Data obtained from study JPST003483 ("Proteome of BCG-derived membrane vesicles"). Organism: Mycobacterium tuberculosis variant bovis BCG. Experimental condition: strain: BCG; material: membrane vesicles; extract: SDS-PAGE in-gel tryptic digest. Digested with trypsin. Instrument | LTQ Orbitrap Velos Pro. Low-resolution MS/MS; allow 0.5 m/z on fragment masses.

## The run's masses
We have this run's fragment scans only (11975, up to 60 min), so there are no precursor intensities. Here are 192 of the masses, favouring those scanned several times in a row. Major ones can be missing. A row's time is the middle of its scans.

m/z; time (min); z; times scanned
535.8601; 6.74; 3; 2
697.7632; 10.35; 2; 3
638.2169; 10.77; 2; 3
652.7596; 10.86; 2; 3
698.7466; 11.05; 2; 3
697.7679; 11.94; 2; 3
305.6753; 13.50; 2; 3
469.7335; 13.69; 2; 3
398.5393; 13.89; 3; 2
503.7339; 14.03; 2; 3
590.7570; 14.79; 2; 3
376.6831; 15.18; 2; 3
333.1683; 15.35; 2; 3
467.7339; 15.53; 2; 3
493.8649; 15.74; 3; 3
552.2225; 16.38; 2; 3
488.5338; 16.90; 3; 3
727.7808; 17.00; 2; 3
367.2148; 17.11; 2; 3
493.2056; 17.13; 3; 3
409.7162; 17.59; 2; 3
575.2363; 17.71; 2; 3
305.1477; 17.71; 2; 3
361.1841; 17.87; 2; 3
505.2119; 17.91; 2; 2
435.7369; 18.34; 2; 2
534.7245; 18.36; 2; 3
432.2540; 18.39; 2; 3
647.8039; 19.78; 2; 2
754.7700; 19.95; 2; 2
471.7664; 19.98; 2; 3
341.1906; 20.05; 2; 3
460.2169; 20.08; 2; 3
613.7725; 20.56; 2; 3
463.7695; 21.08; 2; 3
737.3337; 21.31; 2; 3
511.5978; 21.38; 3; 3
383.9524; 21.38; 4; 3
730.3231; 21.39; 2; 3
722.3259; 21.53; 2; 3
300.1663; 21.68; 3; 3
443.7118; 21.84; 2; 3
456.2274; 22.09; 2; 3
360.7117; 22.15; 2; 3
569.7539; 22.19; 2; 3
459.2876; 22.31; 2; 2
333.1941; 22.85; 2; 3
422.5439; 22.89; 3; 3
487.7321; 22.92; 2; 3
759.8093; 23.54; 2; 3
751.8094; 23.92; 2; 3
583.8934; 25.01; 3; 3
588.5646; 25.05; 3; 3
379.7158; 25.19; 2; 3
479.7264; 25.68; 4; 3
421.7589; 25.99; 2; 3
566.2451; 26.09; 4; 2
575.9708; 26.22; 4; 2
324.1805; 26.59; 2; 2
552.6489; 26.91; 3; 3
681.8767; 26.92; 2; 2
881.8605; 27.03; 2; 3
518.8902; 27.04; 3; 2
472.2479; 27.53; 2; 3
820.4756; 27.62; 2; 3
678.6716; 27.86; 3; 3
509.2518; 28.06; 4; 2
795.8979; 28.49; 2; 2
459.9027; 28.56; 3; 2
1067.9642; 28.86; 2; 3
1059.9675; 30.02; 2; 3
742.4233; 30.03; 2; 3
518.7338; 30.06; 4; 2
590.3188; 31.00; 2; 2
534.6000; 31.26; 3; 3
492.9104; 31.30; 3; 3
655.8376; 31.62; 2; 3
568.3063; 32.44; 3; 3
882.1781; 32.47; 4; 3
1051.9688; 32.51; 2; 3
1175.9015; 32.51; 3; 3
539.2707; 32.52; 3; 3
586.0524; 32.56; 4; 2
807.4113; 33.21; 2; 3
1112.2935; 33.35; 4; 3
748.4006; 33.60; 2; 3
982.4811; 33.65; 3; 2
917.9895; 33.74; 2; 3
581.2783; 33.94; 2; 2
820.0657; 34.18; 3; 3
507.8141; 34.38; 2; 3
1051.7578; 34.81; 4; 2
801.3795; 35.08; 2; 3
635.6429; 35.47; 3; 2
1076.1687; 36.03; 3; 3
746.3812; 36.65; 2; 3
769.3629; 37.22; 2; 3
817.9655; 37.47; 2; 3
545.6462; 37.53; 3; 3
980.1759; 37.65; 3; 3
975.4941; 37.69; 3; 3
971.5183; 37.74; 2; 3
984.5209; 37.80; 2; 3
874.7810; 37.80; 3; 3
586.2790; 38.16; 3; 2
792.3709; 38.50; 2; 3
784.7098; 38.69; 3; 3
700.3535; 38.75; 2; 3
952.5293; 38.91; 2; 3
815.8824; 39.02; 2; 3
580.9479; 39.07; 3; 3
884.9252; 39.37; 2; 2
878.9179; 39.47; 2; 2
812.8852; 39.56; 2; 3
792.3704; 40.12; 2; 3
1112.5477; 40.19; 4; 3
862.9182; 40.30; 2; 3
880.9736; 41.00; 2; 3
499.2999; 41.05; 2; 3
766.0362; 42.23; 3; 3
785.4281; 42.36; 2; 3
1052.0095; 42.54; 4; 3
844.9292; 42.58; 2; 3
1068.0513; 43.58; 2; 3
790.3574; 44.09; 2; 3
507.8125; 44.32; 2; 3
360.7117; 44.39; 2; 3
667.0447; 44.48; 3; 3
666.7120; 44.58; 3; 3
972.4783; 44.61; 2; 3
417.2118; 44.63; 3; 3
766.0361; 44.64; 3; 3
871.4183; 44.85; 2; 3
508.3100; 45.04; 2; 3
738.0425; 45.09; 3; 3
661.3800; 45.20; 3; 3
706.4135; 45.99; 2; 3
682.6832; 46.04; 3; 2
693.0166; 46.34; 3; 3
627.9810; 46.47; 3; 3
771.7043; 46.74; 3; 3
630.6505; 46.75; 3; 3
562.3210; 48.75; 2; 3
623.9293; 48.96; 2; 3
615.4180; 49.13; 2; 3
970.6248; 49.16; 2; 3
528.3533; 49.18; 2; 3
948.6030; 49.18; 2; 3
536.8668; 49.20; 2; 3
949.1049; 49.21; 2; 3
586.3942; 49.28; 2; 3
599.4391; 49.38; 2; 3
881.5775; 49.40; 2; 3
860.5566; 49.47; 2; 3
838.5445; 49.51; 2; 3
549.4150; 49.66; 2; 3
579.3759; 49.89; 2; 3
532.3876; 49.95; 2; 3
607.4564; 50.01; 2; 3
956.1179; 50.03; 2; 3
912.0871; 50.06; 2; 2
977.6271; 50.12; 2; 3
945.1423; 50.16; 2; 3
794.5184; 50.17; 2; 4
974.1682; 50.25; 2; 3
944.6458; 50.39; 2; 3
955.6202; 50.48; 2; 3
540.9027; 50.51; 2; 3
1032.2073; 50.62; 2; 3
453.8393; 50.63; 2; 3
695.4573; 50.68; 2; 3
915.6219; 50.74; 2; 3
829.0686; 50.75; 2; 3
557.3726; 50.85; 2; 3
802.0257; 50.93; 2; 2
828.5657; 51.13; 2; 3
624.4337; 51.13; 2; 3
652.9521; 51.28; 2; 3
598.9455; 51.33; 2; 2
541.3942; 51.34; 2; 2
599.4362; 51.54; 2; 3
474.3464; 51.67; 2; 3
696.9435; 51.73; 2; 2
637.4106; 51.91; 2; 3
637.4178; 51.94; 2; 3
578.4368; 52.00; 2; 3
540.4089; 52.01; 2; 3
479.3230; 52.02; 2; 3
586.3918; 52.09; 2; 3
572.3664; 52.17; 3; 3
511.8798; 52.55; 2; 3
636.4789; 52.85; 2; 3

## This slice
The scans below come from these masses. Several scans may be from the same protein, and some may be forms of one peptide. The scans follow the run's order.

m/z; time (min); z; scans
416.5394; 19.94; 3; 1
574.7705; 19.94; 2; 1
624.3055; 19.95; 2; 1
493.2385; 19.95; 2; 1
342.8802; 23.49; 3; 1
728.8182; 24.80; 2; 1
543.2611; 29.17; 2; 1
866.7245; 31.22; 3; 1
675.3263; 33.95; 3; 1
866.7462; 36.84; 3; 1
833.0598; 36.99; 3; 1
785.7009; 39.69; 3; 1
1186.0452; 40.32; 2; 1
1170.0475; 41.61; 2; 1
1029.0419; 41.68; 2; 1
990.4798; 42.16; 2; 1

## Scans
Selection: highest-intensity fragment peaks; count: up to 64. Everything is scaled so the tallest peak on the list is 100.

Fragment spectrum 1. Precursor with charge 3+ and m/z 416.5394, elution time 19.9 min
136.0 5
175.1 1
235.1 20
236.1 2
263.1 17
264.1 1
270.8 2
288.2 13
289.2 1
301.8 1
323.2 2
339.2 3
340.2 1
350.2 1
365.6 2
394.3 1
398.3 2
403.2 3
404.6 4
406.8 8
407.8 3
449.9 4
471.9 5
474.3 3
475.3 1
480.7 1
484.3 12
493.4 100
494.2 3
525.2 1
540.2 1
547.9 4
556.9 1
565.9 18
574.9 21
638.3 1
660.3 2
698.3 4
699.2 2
Fragment assignments:
493.4: y9++
574.9: y10++
235.1: a2
565.9: y10-H2O++
263.1: b2
288.2: y2
484.3: y9-H2O++
136.0: immonium Y
471.9: b9-H2O++
449.9: y8++
Peptide call: VYSATADHDIR
Match confidence: 99%
From: Non-homologous end joining protein Ku (mku, P9WKD9)

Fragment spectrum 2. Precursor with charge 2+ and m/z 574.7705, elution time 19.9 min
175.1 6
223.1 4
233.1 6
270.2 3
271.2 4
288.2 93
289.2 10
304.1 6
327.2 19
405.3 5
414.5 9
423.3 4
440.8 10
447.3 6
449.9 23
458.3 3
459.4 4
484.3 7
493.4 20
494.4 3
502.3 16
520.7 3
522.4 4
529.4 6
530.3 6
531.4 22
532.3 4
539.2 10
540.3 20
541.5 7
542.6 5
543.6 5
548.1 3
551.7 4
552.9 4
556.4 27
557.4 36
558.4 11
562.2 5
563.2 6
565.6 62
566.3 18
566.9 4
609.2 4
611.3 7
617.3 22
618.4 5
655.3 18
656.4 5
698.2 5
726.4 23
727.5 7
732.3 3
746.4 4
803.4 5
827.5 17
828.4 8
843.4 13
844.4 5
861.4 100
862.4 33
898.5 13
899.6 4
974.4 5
Against scan 1, the neutral mass is about 99.07 Da lighter. The peaks in common include that scan's y2, y8++ and y9++.
Fragment assignments:
861.4: b8
288.2: y2
565.6: precursor-H2O++
862.4: b8 iso1
449.9: y8++
726.4: y6
540.3: y4
493.4: y9++
655.3: y5
827.5: y7
843.4: b8-H2O
898.5: y8
440.8: y8-H2O++
414.5: y7++
828.4: y7 iso1
727.5: y6 iso1
541.5: y4 iso1
233.1: b2-H2O
304.1: b3-H2O
175.1: y1
405.3: b4-H2O
656.4: y5 iso1
974.4: b9
844.4: b8-H2O iso1
522.4: y4-H2O
223.1: a2
746.4: b7
271.2: y2-NH3
423.3: b4
899.6: y8 iso1
270.2: y2-H2O
Peptide call: YSATADHDIR
Match confidence: 99%
From: Non-homologous end joining protein Ku (mku, P9WKD9)

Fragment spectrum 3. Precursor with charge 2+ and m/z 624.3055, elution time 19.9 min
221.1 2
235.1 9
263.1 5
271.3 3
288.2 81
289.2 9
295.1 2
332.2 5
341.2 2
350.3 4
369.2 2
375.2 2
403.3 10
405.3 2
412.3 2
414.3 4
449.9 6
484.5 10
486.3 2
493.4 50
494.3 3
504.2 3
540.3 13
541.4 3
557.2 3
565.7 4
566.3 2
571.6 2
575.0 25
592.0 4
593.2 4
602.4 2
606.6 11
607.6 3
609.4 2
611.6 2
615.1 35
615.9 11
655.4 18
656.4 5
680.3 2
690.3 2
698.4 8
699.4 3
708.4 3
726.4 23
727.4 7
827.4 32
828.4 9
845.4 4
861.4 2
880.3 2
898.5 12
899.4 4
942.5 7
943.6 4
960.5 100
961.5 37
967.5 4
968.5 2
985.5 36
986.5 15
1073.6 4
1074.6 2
Same neutral mass as scan 1, at another charge and at about the same time. Recurring here: that scan's b2, y2, y8++, y9++ and y10++.
Fragment assignments:
960.5: b9
288.2: y2
493.4: y9++
961.5: b9 iso1
985.5: y9
615.1: precursor-H2O++
827.4: y7
575.0: y10++
726.4: y6
655.4: y5
986.5: y9 iso1
540.3: y4
898.5: y8
403.3: y3 or b4-H2O
484.5: y9-H2O++
235.1: a2
828.4: y7 iso1
942.5: b9-H2O
727.4: y6 iso1
449.9: y8++
263.1: b2
656.4: y5 iso1
332.2: b3-H2O
943.6: b9-H2O iso1
350.3: b3
967.5: y9-H2O
1073.6: b10
899.4: y8 iso1
845.4: b8
541.4: y4 iso1
271.3: y2-NH3
504.2: b5-H2O
690.3: b7-H2O
1074.6: b10 iso1
Peptide call: VYSATADHDIR
Match confidence: 99%
From: Non-homologous end joining protein Ku (mku, P9WKD9)

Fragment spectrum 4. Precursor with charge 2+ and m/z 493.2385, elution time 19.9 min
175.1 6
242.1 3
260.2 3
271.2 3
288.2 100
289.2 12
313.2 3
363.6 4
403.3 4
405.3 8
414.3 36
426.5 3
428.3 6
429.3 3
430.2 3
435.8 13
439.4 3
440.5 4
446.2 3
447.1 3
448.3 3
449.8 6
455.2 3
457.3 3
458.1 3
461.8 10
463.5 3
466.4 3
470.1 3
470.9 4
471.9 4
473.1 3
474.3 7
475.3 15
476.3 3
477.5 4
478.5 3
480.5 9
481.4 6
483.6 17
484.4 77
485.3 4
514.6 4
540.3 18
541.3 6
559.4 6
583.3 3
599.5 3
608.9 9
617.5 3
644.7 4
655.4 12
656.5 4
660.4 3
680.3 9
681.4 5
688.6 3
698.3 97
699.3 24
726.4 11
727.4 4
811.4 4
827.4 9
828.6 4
Relative to scan 2, this peptide measures about 163.06 Da lighter. Shared peaks include scan 2's y1, y2, y4, y5, y6, y7 and y7++. Shifted by that mass: scan 2's b4 to 260.2 (b3 here), b7 to 583.3 (b6 here), b8 to 698.3 (b7 here), b9 to 811.4 (b8 here).
Fragment assignments:
288.2: y2
698.3: b7
484.4: precursor-H2O++
414.3: y7++
699.3: b7 iso1
540.3: y4
655.4: y5
726.4: y6
680.3: b7-H2O
827.4: y7
405.3: y7-H2O++
541.3: y4 iso1
175.1: y1
681.4: b7-H2O iso1
656.5: y5 iso1
828.6: y7 iso1
727.4: y6 iso1
811.4: b8
403.3: y3
446.2: b5
313.2: b4-H2O
242.1: b3-H2O
583.3: b6
260.2: b3
Peptide call: SATADHDIR
Match confidence: 99%
From: Non-homologous end joining protein Ku (mku, P9WKD9)

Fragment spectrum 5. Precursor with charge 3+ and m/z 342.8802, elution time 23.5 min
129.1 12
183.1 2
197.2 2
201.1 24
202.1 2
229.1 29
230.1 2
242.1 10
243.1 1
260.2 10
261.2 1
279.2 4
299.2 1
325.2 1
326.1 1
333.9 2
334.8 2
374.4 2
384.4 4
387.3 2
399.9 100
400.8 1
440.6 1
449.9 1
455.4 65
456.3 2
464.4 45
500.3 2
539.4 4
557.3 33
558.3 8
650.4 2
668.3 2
Fragment assignments:
399.9: y7++
455.4: y8-H2O++
464.4: y8++
557.3: y5
229.1: b2
201.1: a2
129.1: y1-H2O
260.2: y2
242.1: y2-H2O
558.3: y5 iso1
279.2: y5++
384.4: b7++
Peptide call: VEIKPAELK
Match confidence: 98%
From: Non-homologous end joining protein Ku (mku, P9WKD9)

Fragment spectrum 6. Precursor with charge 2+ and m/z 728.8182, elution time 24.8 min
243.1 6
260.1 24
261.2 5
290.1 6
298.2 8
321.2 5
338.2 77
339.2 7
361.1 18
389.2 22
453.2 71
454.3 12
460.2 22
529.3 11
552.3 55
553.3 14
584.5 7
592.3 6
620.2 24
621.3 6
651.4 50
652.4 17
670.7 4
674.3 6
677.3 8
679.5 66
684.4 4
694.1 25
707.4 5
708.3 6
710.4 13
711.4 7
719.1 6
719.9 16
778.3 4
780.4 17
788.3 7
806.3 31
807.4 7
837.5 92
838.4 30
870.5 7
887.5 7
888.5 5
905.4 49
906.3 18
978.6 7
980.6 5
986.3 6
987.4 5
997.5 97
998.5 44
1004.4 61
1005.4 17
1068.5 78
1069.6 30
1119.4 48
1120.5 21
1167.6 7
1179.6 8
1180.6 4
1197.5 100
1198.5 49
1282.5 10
Fragment assignments:
1197.5: y10
997.5: y8
837.5: y7
1068.5: y9
338.2: y2
453.2: y3
679.5: y11++
1004.4: b9
552.3: y4
651.4: y5
905.4: b8
1198.5: y10 iso1
1119.4: b10
998.5: y8 iso1
806.3: b7
838.4: y7 iso1
1069.6: y9 iso1
620.2: b5
260.1: b2
389.2: b3
460.2: b4
1120.5: b10 iso1
361.1: a3
906.3: b8 iso1
1005.4: b9 iso1
652.4: y5 iso1
780.4: y6
719.9: precursor-H2O++
553.3: y4 iso1
454.3: y3 iso1
1282.5: b11
1179.6: y10-H2O
677.3: b6
807.4: b7 iso1
887.5: b8-H2O
788.3: b7-H2O
592.3: a5
243.1: b2-NH3
621.3: b5 iso1
986.3: b9-H2O
321.2: y2-NH3
778.3: a7
1180.6: y10-H2O iso1
Peptide call: VC(cam)EAC(cam)GEVVDYR
Match confidence: 99%
From: Non-homologous end joining protein Ku (mku, P9WKD9)

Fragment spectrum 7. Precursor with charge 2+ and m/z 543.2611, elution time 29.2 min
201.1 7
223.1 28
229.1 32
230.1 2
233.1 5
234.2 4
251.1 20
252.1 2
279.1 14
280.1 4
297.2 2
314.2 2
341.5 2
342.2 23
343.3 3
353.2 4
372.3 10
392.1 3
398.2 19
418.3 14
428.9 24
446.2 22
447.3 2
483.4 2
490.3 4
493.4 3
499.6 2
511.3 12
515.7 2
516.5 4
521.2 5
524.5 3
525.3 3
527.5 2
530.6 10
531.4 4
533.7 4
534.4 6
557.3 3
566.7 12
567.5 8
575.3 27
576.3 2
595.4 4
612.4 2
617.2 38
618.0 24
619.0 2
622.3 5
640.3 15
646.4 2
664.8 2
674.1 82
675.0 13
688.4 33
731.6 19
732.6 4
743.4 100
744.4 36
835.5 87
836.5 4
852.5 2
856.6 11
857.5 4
Fragment assignments:
835.5: y7
688.4: y6
223.1: a2
575.3: y5
446.2: y4
251.1: b2
398.2: b3
640.3: b5
418.3: y7++
279.1: y5-H2O++
511.3: b4
233.1: b2-H2O
622.3: b5-H2O
836.5: y7 iso1
557.3: y5-H2O
852.5: b7
447.3: y4 iso1
576.3: y5 iso1
Peptide call: SYFLEPDSK
Match confidence: 99%
From: Non-homologous end joining protein Ku (mku, P9WKD9)

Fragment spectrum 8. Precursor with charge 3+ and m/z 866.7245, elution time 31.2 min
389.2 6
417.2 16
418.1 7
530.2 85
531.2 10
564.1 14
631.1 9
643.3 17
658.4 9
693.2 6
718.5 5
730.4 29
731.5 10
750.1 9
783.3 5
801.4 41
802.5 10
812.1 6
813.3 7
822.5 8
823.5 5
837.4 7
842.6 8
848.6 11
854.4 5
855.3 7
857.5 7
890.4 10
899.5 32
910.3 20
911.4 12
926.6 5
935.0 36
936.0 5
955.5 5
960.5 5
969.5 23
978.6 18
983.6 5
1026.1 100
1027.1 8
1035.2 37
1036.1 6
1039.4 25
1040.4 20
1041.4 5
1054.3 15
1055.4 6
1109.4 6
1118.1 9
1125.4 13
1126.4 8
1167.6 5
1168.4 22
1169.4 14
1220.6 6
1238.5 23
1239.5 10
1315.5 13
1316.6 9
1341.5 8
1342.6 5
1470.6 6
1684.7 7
Fragment assignments:
1026.1: b20-H2O++
530.2: y4
801.4: y7
1035.2: b20++
935.0: b18++
899.5: b17++
730.4: y6
1238.5: b12
969.5: b19-H2O++
978.6: b19++
643.3: y5
1054.3: b10
1125.4: b11
531.2: y4 iso1
890.4: b17-H2O++
731.5: y6 iso1
802.5: y7 iso1
1239.5: b12 iso1
1118.1: y21++
822.5: y15++
1126.4: b11 iso1
1684.7: b16
1055.4: b10 iso1
955.5: b9
Peptide call: AYESGDGQM(ox)VAITDDDIASLPEER
Match confidence: 90%
From: Non-homologous end joining protein Ku (mku, P9WKD9)

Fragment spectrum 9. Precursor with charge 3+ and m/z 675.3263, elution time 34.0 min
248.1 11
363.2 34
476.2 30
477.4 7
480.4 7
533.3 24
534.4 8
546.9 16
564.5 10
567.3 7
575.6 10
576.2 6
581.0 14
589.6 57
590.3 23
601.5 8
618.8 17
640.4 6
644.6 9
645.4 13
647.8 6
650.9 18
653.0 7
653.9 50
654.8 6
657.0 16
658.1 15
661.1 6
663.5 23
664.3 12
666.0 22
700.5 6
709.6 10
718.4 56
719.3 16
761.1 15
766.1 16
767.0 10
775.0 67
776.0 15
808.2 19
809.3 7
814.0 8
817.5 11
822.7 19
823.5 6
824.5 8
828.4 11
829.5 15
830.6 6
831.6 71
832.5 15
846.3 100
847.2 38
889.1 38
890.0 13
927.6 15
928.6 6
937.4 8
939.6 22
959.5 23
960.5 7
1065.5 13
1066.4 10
Fragment assignments:
846.3: y7
831.6: b13++
775.0: b12++
589.6: b9++ or y5
718.4: y6
653.9: b10++
889.1: b14++
847.2: y7 iso1
363.2: y3
476.2: y4
533.3: b8++
959.5: y8
939.6: b15++
808.2: b6
766.1: b12-H2O++
719.3: y6 iso1
829.5: y7-NH3
581.0: b9-H2O++
1065.5: b8
248.1: y2
1066.4: b8 iso1
937.4: b7
960.5: y8 iso1
480.4: y8++
809.3: b6 iso1
477.4: y4 iso1
700.5: y6-H2O
830.6: y7-NH3 iso1
Peptide call: YHDTYQEQLQELIDTK
Match confidence: 99%
From: Non-homologous end joining protein Ku (mku, P9WKD9)

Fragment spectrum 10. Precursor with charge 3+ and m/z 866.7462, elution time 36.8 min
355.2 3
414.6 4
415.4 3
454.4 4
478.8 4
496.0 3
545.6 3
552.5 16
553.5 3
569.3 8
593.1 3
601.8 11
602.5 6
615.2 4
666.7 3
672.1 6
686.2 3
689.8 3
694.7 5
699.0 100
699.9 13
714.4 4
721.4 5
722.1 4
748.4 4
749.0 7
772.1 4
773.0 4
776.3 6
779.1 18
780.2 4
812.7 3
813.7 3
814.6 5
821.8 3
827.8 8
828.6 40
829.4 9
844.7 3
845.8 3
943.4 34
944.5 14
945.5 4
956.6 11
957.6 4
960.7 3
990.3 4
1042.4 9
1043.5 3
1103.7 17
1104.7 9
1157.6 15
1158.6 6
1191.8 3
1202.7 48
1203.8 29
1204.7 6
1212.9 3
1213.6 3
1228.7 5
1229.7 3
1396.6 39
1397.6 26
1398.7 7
Fragment assignments:
699.0: y12++
1202.7: b10
828.6: b15++ or y6
1396.6: y12
943.4: y7
1203.8: b10 iso1
1397.6: y12 iso1
779.1: b14++
1103.7: b9
552.5: b9++
1157.6: y9
944.5: y7 iso1
601.8: b10++
956.6: b8
1042.4: y8
1104.7: b9 iso1
827.8: b7
1158.6: y9 iso1
1228.7: y10
721.4: b13++
957.6: b8 iso1
748.4: y13++
1043.5: y8 iso1
355.2: b3-H2O
1229.7: y10 iso1
1212.9: b21++
686.2: b12++
Peptide call: SREIEVLEFVPAADVDPM(ox)M(ox)FDR
Match confidence: 99%
From: Non-homologous end joining protein Ku (mku, P9WKD9)

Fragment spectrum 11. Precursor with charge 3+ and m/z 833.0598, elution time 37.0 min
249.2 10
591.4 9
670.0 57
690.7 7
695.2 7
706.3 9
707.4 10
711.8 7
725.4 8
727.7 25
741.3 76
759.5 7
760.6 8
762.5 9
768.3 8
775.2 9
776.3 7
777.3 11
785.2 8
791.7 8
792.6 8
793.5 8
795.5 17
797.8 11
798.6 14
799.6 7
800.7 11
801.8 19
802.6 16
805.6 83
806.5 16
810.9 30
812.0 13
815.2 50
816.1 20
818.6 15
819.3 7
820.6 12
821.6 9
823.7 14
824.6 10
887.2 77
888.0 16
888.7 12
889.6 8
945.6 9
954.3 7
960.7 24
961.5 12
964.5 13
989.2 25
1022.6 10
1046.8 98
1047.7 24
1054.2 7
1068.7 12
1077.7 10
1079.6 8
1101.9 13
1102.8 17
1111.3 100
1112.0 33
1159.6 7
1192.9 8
Fragment assignments:
1111.3: y20++
1046.8: y19++
805.6: y15++
887.2: y16++
741.3: y20+++
670.0: y12++
989.2: y18++
727.7: y13++
960.7: y17++
795.5: y21+++
777.3: y14++
249.2: a2
706.3: y6
591.4: y5
1192.9: y21++
725.4: b6
819.3: y7
1159.6: b10
954.3: b17++
Peptide call: LYEN(deam)GFYGVDPATHLIDMDAVR
Match confidence: 95%
From: Serine hydroxymethyltransferase 1 (glyA1, P9WGI9)

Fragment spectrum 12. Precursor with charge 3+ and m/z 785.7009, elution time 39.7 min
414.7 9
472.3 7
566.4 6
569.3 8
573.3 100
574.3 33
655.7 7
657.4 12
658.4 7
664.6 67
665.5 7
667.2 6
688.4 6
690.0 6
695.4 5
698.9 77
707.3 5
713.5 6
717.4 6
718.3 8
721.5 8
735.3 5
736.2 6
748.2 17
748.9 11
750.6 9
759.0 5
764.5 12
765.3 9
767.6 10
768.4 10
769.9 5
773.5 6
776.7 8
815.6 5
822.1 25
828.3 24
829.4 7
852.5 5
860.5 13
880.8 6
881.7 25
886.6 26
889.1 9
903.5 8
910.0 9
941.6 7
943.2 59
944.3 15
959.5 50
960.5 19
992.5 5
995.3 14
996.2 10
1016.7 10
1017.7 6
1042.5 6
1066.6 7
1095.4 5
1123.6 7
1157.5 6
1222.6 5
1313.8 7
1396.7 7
Relative to scan 10, this peptide measures about 243.14 Da lighter. Recurring here: scan 10's y8, y9, y12, y12++ and y13++. Moved by the same mass, divided by the ion's charge: scan 10's b8 to 713.5 (b6 here), b9 to 860.5 (b7 here), b10 to 959.5 (b8 here), b14++ to 657.4 (b12++ here).
Fragment assignments:
698.9: y12++
943.2: y7 or y16++
959.5: b8
886.6: y15++ or b16++
822.1: y14++
828.3: y6
960.5: b8 iso1
748.2: y13++
860.5: b7
657.4: b12++
764.5: b14++
414.7: y6++
941.6: b8-H2O
829.4: y6 iso1
1313.8: b12
1396.7: y12
472.3: y7++
713.5: b6
1157.5: y9
1042.5: y8
695.4: b6-H2O
992.5: y17++
Peptide call: EIEVLEFVPAADVDPM(ox)M(ox)FDR
Match confidence: 90%
From: Non-homologous end joining protein Ku (mku, P9WKD9)

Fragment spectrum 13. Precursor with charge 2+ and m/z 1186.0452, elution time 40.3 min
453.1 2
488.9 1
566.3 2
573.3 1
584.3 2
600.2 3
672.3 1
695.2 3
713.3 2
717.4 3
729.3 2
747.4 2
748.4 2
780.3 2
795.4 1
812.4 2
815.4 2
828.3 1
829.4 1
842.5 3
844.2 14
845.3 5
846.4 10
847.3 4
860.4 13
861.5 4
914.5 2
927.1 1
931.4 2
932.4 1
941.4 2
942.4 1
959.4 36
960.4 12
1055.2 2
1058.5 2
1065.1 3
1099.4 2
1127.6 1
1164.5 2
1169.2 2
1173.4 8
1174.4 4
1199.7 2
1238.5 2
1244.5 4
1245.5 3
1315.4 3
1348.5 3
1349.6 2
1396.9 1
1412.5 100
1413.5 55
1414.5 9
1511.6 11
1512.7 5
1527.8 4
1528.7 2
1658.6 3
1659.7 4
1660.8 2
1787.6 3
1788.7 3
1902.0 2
Compared with scan 12, the neutral mass is about 15.99 Da heavier. Recurring here: scan 12's b6, b7 and b8. Moved by the same mass: that scan's y6 to 844.2, y8 to 1058.5, y9 to 1173.4, y12 to 1412.5.
Fragment assignments:
1412.5: y12
1413.5: y12 iso1
959.4: b8
844.2: y6
860.4: b7
960.4: b8 iso1
1511.6: y13
1173.4: y9
1512.7: y13 iso1
845.3: y6 iso1
861.5: b7 iso1
1244.5: y10
1174.4: y9 iso1
1527.8: b14
695.2: b6-H2O
842.5: b7-H2O
1065.1: y18++
1315.4: y11
1245.5: y10 iso1
1658.6: y14
713.3: b6
566.3: b5-H2O
1058.5: y8
729.3: y5-H2O
1528.7: b14 iso1
453.1: b4-H2O
Peptide call: EIEVLEFVPAADVDPM(diox)M(ox)FDR
Match confidence: 70%
Also possible: another sequence or form (30%)
From: Non-homologous end joining protein Ku (mku, P9WKD9), if the peptide is right

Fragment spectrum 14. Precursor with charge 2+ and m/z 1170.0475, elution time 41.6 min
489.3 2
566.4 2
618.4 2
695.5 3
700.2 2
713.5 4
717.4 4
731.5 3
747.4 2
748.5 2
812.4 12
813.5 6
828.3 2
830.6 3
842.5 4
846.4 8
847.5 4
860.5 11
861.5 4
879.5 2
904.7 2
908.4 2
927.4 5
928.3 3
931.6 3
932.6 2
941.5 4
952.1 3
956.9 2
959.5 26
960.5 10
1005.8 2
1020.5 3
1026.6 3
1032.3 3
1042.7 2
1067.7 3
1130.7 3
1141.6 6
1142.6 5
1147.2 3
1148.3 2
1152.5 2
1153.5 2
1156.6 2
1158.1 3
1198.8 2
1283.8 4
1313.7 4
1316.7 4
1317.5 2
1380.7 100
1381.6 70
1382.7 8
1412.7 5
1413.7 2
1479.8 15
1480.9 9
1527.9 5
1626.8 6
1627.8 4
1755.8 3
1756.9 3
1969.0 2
Relative to scan 12, this peptide measures about 16.00 Da lighter. Shared peaks include that scan's b6, b7, b8 and b12. Moved by the same mass: scan 12's y6 to 812.4, y8 to 1026.6, y9 to 1141.6, y12 to 1380.7.
Fragment assignments:
1380.7: y12
1381.6: y12 iso1
959.5: b8
1479.8: y13
812.4: y6
860.5: b7
960.5: b8 iso1
1480.9: y13 iso1
1141.6: y9
1626.8: y14
813.5: y6 iso1
927.4: y7
1527.9: b14
1142.6: y9 iso1
1412.7: b13
861.5: b7 iso1
941.5: b8-H2O
1627.8: y14 iso1
713.5: b6
842.5: b7-H2O
1313.7: b12
1283.8: y11
695.5: b6-H2O
1755.8: y15
1756.9: y15 iso1
1026.6: y8
928.3: y7 iso1
931.6: a8
566.4: b5-H2O
1198.8: b11
1413.7: b13 iso1
Peptide call: EIEVLEFVPAADVDPM(ox)MFDR
Match confidence: 70%
Also possible: EIEVLEFVPAADVDPMM(ox)FDR (15%)
From: Non-homologous end joining protein Ku (mku, P9WKD9)

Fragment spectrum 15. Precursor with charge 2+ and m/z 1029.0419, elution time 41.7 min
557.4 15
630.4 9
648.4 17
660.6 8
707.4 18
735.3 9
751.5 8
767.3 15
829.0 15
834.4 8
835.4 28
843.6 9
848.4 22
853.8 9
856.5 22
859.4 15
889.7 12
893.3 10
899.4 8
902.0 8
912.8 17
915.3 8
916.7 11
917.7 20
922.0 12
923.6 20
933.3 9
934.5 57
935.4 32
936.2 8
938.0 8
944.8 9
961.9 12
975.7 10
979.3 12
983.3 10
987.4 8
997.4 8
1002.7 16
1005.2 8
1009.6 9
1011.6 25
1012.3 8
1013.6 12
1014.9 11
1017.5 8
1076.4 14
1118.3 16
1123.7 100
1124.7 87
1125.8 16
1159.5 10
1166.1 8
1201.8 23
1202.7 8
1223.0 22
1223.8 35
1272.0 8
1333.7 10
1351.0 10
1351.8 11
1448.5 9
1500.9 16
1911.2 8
Fragment assignments:
1123.7: y11
1124.7: y11 iso1
934.5: b7
935.4: b7 iso1
835.4: b6
1201.8: b10
856.5: y8
707.4: b5
1500.9: b13
557.4: y5
1013.6: b8-H2O
1351.0: y13
1009.6: y10-NH3
1202.7: b10 iso1
Peptide call: DEYLWQVPGIADIPATLR
Match confidence: 90%
From: Integral membrane protein (MT0566, Q8VKJ4)

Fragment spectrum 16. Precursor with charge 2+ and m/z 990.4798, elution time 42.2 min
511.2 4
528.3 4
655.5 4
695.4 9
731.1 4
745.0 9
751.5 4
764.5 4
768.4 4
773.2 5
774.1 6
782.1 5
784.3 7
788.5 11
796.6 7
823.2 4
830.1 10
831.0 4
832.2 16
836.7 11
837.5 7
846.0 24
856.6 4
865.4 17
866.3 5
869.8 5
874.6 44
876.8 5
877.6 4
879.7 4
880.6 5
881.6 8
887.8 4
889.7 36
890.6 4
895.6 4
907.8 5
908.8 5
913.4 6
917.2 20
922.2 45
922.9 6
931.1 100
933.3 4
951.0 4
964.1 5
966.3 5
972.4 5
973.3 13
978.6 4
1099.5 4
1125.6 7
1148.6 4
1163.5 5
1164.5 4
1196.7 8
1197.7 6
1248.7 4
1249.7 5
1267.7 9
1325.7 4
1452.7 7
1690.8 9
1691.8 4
Fragment assignments:
931.1: b18++
922.2: b18-H2O++
874.6: b17++
889.7: y17++
846.0: b16++
865.4: b17-H2O++
832.2: y16-H2O++
1690.8: b16
1267.7: y12
695.4: b7-H2O
881.6: y8
1196.7: y11
837.5: b9-H2O
1125.6: y10
1452.7: y14
784.3: b8
1197.7: y11 iso1
1249.7: y12-H2O
978.6: y9-H2O
655.5: y6
511.2: b5-NH3
1691.8: b16 iso1
1099.5: b11
1325.7: b13
768.4: y7
528.3: b5
Peptide call: DSPLDGQAAEDLLHEVGIT
Match confidence: 99%
From: Serine hydroxymethyltransferase 1 (glyA1, P9WGI9)

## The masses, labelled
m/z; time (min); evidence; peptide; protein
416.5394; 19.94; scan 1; VYSATADHDIR; mku
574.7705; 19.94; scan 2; YSATADHDIR; mku
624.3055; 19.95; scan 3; VYSATADHDIR; mku
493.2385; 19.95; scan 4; SATADHDIR; mku
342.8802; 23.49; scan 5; VEIKPAELK; mku
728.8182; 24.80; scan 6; VC(cam)EAC(cam)GEVVDYR; mku
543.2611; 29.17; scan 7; SYFLEPDSK; mku
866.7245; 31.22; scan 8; AYESGDGQM(ox)VAITDDDIASLPEER; mku
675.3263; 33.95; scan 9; YHDTYQEQLQELIDTK; mku
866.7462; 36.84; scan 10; SREIEVLEFVPAADVDPM(ox)M(ox)FDR; mku
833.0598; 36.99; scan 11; LYEN(deam)GFYGVDPATHLIDMDAVR; glyA1
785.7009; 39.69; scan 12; EIEVLEFVPAADVDPM(ox)M(ox)FDR; mku
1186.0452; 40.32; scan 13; EIEVLEFVPAADVDPM(diox)M(ox)FDR (uncertain); mku, if the peptide is right
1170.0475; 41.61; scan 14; EIEVLEFVPAADVDPM(ox)MFDR (site uncertain); mku
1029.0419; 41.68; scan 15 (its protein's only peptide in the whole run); DEYLWQVPGIADIPATLR; Integral membrane protein (Q8VKJ4) (rests on one peptide)
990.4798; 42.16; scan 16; DSPLDGQAAEDLLHEVGIT; glyA1

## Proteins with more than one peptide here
- Scans 1, 2, 3, 4, 5, 6, 7, 8, 9, 10, 12 and 14: 10 peptides of Non-homologous end joining protein Ku (mku, P9WKD9). These scans cover residues 20-30, 47-58, 63-117, 185-193 and 211-226 of its 273 residues. Scan 13 may belong here too.
- Scans 11 and 16: 2 peptides of Serine hydroxymethyltransferase 1 (glyA1, P9WGI9). These scans cover residues 148-169 and 337-355 of its 438 residues.